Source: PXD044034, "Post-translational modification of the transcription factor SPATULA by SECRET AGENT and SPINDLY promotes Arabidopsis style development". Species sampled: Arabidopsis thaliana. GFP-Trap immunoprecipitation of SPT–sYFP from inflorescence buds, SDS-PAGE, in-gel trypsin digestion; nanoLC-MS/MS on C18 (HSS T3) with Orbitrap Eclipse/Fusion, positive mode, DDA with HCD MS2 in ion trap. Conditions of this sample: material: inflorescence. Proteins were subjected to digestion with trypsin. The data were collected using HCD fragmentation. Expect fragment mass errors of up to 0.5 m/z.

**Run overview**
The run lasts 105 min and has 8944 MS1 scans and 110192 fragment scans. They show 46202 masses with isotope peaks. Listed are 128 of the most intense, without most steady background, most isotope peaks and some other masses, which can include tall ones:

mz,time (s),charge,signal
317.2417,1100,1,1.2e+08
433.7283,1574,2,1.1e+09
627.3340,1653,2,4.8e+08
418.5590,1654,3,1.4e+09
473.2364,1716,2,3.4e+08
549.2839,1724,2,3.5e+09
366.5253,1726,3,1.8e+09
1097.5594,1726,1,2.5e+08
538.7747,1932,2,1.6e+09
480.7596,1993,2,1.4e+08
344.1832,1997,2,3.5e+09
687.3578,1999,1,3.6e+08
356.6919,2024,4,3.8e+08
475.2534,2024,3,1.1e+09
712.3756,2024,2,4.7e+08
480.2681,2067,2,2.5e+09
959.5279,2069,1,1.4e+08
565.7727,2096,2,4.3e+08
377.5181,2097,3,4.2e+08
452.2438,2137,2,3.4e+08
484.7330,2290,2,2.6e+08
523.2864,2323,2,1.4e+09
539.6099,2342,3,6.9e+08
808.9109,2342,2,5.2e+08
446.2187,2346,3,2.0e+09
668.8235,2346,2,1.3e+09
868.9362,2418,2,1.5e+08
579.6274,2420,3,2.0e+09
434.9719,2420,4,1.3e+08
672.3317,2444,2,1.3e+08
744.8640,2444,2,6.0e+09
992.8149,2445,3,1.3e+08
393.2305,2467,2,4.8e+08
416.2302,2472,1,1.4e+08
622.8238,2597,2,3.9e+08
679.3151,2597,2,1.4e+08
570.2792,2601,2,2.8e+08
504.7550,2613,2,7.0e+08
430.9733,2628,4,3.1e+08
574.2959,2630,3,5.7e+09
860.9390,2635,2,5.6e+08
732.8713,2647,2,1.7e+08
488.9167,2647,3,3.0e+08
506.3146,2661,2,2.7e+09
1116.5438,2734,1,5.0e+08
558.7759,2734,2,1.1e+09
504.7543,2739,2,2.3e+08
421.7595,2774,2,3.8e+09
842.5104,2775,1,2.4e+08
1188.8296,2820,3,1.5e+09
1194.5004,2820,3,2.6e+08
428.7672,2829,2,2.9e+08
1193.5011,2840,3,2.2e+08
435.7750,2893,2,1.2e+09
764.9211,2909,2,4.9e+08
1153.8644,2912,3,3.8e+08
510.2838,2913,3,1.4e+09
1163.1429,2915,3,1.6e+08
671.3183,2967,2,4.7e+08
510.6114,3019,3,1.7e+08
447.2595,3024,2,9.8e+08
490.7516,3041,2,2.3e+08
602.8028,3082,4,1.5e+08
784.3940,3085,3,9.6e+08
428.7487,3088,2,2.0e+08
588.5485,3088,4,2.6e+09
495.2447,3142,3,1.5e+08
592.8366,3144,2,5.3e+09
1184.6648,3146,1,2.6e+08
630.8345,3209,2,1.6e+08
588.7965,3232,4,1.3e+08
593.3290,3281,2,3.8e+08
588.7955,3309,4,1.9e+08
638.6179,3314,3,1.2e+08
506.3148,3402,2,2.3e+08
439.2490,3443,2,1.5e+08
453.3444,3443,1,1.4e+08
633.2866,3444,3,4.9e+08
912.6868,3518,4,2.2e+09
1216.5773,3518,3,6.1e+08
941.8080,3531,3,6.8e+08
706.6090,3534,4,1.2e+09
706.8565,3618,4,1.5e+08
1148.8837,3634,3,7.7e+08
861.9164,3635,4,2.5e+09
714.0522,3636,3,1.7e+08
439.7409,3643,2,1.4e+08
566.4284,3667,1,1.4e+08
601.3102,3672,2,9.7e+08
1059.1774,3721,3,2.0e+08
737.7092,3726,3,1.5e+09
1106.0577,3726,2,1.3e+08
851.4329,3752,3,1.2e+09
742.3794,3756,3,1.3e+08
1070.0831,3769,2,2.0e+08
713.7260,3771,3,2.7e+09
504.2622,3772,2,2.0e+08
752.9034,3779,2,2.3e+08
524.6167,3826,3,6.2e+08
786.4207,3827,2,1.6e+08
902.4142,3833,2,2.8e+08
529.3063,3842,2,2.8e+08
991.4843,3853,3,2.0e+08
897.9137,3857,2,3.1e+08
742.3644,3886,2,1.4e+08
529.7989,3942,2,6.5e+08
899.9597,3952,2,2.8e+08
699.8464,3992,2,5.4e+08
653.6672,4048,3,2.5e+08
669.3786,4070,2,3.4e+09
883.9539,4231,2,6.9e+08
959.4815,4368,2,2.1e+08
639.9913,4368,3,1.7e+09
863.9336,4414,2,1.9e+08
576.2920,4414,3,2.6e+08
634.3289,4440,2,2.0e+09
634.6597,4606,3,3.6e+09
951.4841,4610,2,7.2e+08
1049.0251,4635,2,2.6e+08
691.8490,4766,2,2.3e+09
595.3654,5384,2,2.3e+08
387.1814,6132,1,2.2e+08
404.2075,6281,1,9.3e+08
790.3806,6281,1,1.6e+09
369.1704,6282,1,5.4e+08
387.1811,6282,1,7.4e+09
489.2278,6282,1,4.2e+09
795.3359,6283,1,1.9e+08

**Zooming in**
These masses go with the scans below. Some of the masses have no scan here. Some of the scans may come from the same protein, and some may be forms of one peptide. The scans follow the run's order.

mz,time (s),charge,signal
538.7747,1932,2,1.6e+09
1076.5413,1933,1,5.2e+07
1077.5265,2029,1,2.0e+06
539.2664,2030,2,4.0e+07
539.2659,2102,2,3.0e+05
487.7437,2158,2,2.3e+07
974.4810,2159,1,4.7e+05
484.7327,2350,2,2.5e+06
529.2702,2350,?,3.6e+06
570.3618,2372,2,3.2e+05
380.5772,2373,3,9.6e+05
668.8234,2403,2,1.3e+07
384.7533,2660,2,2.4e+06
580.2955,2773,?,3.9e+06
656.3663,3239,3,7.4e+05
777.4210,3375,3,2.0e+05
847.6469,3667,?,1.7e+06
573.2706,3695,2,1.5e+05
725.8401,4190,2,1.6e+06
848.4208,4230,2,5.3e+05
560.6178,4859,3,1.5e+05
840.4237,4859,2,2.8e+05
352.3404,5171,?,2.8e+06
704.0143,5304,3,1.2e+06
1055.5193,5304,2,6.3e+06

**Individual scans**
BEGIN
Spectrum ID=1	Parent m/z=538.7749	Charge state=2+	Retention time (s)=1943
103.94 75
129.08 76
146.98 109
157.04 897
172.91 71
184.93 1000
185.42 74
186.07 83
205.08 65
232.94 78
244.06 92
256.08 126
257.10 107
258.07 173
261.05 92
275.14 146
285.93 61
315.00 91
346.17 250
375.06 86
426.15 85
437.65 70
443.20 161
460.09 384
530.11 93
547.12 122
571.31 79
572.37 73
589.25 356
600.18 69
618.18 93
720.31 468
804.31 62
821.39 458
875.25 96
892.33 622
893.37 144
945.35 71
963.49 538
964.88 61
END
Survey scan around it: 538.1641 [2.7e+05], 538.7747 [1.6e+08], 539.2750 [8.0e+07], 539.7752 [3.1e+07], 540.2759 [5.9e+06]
Assignment: IAATMENAQK (confident)
Protein: Maltose/maltodextrin-binding periplasmic protein (malE, P0AEX9, Escherichia coli)
Peak annotations:
103.94	imm(M)
129.08	y1-18
146.98	y1
157.04	a2
184.93	b2
256.08	b3
258.07	y2-17
275.14	y2
346.17	y3
437.65	y8-18^2
443.20	y4-17
460.09	y4
571.31	y5-18
589.25	y5
600.18	b6-17
720.31	y6
804.31	y7-17
821.39	y7
875.25	y8-17
892.33	y8
893.37	y8 13C
945.35	y9-18
963.49	y9

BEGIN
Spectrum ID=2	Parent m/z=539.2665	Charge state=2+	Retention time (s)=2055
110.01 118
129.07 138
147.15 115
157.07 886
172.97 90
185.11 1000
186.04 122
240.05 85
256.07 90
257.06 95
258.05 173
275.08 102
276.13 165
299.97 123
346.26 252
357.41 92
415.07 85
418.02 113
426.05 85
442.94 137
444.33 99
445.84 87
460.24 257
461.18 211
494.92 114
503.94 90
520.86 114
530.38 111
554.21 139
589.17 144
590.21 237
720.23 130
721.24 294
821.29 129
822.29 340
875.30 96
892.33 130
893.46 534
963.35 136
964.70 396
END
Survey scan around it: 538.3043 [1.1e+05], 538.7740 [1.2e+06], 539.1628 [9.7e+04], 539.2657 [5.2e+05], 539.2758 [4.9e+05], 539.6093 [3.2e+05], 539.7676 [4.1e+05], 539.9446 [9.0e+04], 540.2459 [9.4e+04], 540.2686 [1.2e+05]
Relative to scan 1, the neutral mass is about 0.98 Da heavier. The peaks in common include that scan's b2, b3, y1, y2 and y3.
Assignment: IAATMEN[Deamidated]AQK (probable)
Protein: Maltose/maltodextrin-binding periplasmic protein (malE, P0AEX9, Escherichia coli)
Peak annotations:
129.07	y1-18
147.15	y1
157.07	a2
185.11	b2
256.07	b3
257.06	y2-18
258.05	y2-17
275.08	y2
346.26	y3
357.41	b4
530.38	p-18^2
590.21	y5
721.24	y6
822.29	y7
875.30	y8-18
893.46	y8
964.70	y9

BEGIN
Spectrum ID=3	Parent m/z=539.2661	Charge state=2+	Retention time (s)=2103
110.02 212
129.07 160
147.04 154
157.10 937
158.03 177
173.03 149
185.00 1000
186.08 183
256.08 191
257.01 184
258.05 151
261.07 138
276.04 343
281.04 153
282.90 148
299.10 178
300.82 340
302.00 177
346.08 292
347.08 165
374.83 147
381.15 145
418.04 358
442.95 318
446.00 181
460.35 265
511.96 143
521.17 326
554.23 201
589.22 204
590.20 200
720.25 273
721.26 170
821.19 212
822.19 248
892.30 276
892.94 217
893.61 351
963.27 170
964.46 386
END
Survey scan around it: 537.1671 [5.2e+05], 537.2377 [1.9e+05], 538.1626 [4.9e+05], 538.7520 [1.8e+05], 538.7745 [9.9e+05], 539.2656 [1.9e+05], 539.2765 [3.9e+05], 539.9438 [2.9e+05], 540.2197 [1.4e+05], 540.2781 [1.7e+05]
The same precursor as scan 2. Shared peaks include scan 2's b2, b3, y1, y3, y7, y8 and y9.
Assignment: IAATMEN[Deamidated]AQK (possible); IAATMENAQ[Deamidated]K (unlikely)
The fragments leave the site open.
Protein: Maltose/maltodextrin-binding periplasmic protein (malE, P0AEX9, Escherichia coli)
Peak annotations under the best match:
129.07	y1-18
147.04	y1
157.10	a2
185.00	b2
256.08	b3
346.08	y3
442.95	y4-18
589.22	a6
822.19	y7
893.61	y8
964.46	y9

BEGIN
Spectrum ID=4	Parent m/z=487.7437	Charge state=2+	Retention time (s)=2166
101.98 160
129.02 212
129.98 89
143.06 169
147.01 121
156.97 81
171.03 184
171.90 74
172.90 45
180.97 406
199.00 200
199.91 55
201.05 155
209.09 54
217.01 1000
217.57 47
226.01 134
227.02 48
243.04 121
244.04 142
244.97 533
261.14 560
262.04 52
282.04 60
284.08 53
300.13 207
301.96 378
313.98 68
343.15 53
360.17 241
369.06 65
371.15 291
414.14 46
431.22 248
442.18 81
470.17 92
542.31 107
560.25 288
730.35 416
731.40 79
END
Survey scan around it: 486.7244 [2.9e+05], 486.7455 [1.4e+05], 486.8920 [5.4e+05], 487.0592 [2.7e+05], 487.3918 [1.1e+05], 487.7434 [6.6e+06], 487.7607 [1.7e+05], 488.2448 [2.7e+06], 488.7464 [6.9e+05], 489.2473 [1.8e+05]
Assignment: DEGLEAVNK (confident)
Protein: Maltose/maltodextrin-binding periplasmic protein (malE, P0AEX9, Escherichia coli)
Peak annotations:
129.02	y1-18
147.01	y1
217.01	a2
243.04	y2-18
244.04	y2-17
244.97	b2
261.14	y2
284.08	b3-18
301.96	b3
343.15	y3-17
360.17	y3
414.14	y4-17
431.22	y4
542.31	y5-18
560.25	y5
730.35	y7
731.40	y7 13C

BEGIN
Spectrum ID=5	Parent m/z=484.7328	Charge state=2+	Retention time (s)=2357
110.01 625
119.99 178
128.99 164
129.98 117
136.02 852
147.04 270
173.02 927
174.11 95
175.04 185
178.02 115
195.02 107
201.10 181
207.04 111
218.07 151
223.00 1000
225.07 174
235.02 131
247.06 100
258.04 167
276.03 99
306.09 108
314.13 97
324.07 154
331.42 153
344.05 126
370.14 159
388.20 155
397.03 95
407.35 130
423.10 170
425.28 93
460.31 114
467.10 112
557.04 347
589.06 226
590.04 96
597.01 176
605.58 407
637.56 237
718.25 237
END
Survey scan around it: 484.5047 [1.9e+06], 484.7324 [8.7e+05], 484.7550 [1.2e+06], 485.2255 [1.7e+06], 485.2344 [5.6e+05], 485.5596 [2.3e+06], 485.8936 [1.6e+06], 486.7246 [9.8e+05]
Assignment: SYEEELAK (probable)
Protein: Maltose/maltodextrin-binding periplasmic protein (malE, P0AEX9, Escherichia coli)
Peak annotations:
128.99	y1-18
136.02	imm(Y)
147.04	y1
201.10	y2-17
218.07	y2
223.00	a2
314.13	y3-17
460.31	y4
718.25	y6

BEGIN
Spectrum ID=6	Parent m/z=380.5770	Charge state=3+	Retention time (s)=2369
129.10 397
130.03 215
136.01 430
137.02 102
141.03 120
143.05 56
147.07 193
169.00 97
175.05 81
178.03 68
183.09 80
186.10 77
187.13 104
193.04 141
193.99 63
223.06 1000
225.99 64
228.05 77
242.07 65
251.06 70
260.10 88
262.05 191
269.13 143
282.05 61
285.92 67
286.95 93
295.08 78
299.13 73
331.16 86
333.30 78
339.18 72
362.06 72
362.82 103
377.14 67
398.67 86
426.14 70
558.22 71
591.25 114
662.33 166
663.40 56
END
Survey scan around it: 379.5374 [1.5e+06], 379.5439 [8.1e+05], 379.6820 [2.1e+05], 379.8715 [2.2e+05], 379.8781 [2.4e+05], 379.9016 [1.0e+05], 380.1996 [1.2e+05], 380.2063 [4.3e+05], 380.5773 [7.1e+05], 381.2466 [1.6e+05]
Assignment: KDKPLGAVALK (likely)
Protein: Maltose/maltodextrin-binding periplasmic protein (malE, P0AEX9, Escherichia coli), if the peptide is right
Peak annotations:
129.10	y1-18
147.07	y1
251.06	y5^2
260.10	y2
331.16	y3
558.22	y6

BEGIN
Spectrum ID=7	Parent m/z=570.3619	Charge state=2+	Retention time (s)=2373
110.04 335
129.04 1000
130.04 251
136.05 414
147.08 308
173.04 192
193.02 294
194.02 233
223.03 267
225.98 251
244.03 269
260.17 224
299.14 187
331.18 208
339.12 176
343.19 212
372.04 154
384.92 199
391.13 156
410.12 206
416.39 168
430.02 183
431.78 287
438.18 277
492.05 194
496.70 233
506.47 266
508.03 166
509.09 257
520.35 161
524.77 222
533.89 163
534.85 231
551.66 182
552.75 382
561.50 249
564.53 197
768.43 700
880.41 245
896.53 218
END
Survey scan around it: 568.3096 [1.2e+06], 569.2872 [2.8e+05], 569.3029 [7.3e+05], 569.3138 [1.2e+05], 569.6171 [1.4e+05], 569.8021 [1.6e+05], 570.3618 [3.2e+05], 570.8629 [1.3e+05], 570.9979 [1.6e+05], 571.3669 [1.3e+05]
Assignment: KDKPLGAVALK (confident)
Protein: Maltose/maltodextrin-binding periplasmic protein (malE, P0AEX9, Escherichia coli)
Peak annotations:
129.04	y1-18
147.08	y1
225.98	b2-18
244.03	b2
260.17	y2
331.18	y3
372.04	b3
384.92	y8^2
506.47	y10^2
561.50	p-18^2
768.43	y8
880.41	b9
896.53	y9

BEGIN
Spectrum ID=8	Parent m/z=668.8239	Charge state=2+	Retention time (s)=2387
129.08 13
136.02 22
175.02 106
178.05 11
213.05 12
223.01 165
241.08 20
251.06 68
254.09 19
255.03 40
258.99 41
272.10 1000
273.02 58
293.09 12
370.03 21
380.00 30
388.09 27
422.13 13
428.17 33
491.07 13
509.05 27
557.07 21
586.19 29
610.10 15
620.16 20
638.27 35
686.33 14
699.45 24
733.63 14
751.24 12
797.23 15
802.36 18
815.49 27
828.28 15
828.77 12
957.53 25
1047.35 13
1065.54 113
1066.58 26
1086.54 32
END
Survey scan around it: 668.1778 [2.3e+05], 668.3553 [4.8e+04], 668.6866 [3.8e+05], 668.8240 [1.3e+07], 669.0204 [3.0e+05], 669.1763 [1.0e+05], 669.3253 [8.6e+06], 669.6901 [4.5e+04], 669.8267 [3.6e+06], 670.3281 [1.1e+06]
Assignment: SYEEELAKDPR (confident)
Protein: Maltose/maltodextrin-binding periplasmic protein (malE, P0AEX9, Escherichia coli)
Peak annotations:
136.02	imm(Y)
175.02	y1
223.01	a2
251.06	b2
255.03	y2-17
272.10	y2
370.03	y3-17
380.00	b3
509.05	b4
586.19	y5
620.16	b5-18
638.27	b5
699.45	y6
751.24	b6
957.53	y8
1065.54	b9
1066.58	b9 13C
1086.54	y9

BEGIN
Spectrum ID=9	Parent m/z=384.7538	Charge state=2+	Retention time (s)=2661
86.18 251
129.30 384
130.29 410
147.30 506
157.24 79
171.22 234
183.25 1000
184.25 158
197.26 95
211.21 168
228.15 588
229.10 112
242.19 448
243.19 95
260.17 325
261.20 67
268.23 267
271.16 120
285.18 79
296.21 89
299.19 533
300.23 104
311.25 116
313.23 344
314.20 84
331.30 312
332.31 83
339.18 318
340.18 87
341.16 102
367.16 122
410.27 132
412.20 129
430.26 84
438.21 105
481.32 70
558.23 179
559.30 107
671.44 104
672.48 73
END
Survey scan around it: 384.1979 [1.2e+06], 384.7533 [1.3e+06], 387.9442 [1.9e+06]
Relative to scan 7, this peptide measures about 371.22 Da lighter. Recurring here: scan 7's y1, y2 and y3.
Assignment: PLGAVALK (confident)
Protein: Maltose/maltodextrin-binding periplasmic protein (malE, P0AEX9, Escherichia coli)
Peak annotations:
86.18	imm(L/I)
147.30	y1
183.25	a2
211.21	b2
242.19	y2-18
260.17	y2
268.23	b3
311.25	a4
313.23	y3-18
331.30	y3
339.18	b4
410.27	a5
430.26	y4
438.21	b5
481.32	a6
558.23	y6
671.44	y7

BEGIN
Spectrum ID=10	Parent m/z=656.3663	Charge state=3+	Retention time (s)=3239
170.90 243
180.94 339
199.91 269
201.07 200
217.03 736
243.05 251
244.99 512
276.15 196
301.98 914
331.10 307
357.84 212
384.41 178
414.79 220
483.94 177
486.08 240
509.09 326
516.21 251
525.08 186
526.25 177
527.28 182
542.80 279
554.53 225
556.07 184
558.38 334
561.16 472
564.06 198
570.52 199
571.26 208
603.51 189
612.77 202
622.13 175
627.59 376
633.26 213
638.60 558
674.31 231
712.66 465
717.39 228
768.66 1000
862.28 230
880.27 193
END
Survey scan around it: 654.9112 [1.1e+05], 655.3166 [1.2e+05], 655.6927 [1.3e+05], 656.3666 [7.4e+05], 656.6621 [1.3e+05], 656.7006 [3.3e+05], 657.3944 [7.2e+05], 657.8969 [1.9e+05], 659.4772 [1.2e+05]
Assignment: DEGLEAVNKDKPLGAVALK (confident)
Protein: Maltose/maltodextrin-binding periplasmic protein (malE, P0AEX9, Escherichia coli)
Peak annotations:
217.03	a2
243.05	y2-17
244.99	b2
301.98	b3
331.10	y3
527.28	b10-18^2
556.07	y16^3
558.38	y6
570.52	y11^2
627.59	y12^2
712.66	y14^2
862.28	y17^2

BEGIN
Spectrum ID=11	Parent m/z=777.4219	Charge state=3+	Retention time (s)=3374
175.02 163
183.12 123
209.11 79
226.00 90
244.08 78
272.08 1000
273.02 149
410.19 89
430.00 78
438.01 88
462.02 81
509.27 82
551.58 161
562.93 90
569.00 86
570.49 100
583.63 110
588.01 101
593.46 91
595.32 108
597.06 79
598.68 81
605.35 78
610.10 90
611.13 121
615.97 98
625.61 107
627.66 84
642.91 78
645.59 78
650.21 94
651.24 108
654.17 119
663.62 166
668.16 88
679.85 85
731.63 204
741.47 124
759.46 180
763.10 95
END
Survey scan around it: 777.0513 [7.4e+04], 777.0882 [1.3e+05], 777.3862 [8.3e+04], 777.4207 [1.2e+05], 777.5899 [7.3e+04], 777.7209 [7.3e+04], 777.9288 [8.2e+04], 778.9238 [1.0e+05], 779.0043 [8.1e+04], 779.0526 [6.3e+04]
Assignment: DKPLGAVALKSYEEELAKDPR via the M+1 peak (possible)
Protein: Maltose/maltodextrin-binding periplasmic protein (malE, P0AEX9, Escherichia coli), if the peptide is right
Peak annotations:
175.02	y1
244.08	b2
272.08	y2
583.63	y15^3
625.61	y10^2

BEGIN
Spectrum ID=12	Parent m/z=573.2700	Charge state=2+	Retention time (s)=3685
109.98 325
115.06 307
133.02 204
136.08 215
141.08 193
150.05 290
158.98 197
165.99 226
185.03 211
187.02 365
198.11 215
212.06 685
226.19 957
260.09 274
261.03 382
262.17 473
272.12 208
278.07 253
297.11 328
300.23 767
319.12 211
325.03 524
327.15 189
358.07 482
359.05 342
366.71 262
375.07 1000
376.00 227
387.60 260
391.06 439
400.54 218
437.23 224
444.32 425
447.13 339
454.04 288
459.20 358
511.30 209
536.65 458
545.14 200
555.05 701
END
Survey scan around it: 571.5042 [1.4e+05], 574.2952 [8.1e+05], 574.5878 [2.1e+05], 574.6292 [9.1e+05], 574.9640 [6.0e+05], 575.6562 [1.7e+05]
Assignment: GEIM[Oxidation]PNIPQM (confident)
Protein: Maltose/maltodextrin-binding periplasmic protein (malE, P0AEX9, Escherichia coli)
Peak annotations:
150.05	y1
158.98	a2
187.02	b2
260.09	y2-18
272.12	a3
278.07	y2
300.23	b3
375.07	y3
376.00	y3 13C
447.13	b4

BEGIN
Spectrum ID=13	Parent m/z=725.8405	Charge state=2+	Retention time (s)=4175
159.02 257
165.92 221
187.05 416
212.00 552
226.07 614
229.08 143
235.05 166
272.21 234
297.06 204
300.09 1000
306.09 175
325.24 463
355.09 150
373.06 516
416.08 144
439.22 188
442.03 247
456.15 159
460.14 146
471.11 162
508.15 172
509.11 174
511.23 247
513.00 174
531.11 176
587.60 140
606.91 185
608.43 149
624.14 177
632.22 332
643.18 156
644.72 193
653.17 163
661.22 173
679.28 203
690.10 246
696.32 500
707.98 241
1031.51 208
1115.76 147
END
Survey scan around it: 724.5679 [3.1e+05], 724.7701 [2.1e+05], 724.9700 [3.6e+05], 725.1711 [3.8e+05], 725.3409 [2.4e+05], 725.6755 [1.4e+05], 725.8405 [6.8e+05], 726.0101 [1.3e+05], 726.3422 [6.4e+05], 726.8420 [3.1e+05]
Assignment: GEIMPNIPQM[Oxidation]SAF (likely)
Protein: Maltose/maltodextrin-binding periplasmic protein (malE, P0AEX9, Escherichia coli), if the peptide is right
Peak annotations:
159.02	a2
165.92	y1
187.05	b2
272.21	a3
300.09	b3
306.09	y3-18
471.11	y4
624.14	b6-18
679.28	y6-17
696.32	y6

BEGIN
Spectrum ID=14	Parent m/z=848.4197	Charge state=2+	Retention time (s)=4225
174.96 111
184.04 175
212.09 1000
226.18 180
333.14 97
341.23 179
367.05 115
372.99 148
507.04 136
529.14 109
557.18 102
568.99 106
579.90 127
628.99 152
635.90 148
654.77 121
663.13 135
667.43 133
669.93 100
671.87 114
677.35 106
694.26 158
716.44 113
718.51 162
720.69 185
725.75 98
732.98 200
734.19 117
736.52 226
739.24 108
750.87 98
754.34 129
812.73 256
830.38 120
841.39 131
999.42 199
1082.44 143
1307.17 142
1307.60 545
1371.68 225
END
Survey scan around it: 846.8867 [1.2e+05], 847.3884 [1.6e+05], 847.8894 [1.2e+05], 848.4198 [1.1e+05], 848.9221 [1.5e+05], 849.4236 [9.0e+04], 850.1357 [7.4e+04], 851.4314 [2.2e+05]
Assignment: PNIPQM[Oxidation]SAFWYAVR (probable)
Protein: Maltose/maltodextrin-binding periplasmic protein (malE, P0AEX9, Escherichia coli)
Peak annotations:
174.96	y1
184.04	a2
212.09	b2
677.35	y5-17 or y11-18^2
694.26	y5
841.39	y6
999.42	y8
1371.68	y11

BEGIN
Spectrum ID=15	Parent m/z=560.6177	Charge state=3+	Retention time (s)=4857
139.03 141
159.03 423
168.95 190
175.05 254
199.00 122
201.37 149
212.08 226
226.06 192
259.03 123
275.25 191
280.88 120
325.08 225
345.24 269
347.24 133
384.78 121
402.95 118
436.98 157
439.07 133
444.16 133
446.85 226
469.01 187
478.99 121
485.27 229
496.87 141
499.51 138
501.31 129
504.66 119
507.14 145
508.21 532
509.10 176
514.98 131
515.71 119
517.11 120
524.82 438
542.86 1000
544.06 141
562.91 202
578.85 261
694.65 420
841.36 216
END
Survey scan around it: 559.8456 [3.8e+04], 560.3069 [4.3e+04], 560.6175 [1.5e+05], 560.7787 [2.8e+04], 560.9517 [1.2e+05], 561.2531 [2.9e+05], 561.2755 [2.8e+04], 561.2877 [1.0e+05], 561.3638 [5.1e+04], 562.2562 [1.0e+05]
Relative to scan 14, this peptide measures about 15.99 Da lighter. Recurring here: scan 14's b2, y1 and y6.
Assignment: PNIPQMSAFWYAVR (confident)
Protein: Maltose/maltodextrin-binding periplasmic protein (malE, P0AEX9, Escherichia coli)
Peak annotations:
159.03	imm(W)
175.05	y1
212.08	b2
325.08	b3
345.24	y3
384.78	b7^2
508.21	y4
509.10	y4 13C
694.65	b12-18^2
841.36	y6

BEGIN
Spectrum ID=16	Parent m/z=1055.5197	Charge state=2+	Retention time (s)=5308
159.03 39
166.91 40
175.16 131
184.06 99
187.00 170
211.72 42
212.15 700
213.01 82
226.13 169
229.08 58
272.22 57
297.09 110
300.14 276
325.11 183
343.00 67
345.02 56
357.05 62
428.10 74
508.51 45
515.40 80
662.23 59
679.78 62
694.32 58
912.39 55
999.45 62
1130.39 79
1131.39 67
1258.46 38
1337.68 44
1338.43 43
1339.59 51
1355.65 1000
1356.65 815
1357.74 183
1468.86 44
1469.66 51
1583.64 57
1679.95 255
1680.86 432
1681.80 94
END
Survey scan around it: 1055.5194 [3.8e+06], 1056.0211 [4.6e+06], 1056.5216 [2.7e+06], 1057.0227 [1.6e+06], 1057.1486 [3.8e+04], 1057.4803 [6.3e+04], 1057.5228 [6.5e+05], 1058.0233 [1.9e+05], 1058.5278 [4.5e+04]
Compared with scan 15, the neutral mass is about 430.19 Da heavier. Shared peaks include that scan's y1, y3 and y4.
Assignment: GEIMPNIPQMSAFWYAVR (confident)
Protein: Maltose/maltodextrin-binding periplasmic protein (malE, P0AEX9, Escherichia coli)
Peak annotations:
175.16	y1
187.00	b2
272.22	a3
300.14	b3
345.02	y3
508.51	y4
694.32	y5
912.39	y7
999.45	y8
1130.39	y9
1131.39	y9 13C
1258.46	y10
1337.68	y11-18
1355.65	y11
1356.65	y11 13C
1468.86	y12
1679.95	y14

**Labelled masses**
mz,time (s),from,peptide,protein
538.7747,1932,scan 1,IAATMENAQK,malE
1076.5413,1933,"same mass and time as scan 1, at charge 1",IAATMENAQK,malE
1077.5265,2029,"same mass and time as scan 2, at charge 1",IAATMEN[Deamidated]AQK,malE
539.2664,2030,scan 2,IAATMEN[Deamidated]AQK,malE
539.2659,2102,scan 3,IAATMEN[Deamidated]AQK (site uncertain),malE
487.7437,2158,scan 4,DEGLEAVNK,malE
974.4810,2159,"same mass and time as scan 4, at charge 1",DEGLEAVNK,malE
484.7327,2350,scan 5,SYEEELAK,malE
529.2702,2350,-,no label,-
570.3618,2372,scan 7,KDKPLGAVALK,malE
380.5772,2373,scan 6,KDKPLGAVALK (uncertain),"malE, if the peptide is right"
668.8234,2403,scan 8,SYEEELAKDPR,malE
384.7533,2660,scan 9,PLGAVALK,malE
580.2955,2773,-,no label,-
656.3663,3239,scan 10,DEGLEAVNKDKPLGAVALK,malE
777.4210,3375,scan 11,DKPLGAVALKSYEEELAKDPR via the M+1 peak (only a guess),"malE, if the peptide is right"
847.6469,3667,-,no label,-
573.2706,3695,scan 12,GEIM[Oxidation]PNIPQM,malE
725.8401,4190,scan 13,GEIMPNIPQM[Oxidation]SAF (uncertain),"malE, if the peptide is right"
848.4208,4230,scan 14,PNIPQM[Oxidation]SAFWYAVR,malE
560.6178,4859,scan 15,PNIPQMSAFWYAVR,malE
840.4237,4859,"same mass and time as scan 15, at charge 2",PNIPQMSAFWYAVR,malE
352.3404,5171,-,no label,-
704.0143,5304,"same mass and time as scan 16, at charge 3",GEIMPNIPQMSAFWYAVR,malE
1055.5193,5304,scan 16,GEIMPNIPQMSAFWYAVR,malE

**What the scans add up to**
- Scans 1, 2, 3, 4, 5, 7, 8, 9, 10, 12, 14, 15 and 16: 10 peptides of Maltose/maltodextrin-binding periplasmic protein (malE, P0AEX9, Escherichia coli). These scans cover residues 313-370 of its 396 residues. Scans 6, 11 and 13 may belong here too.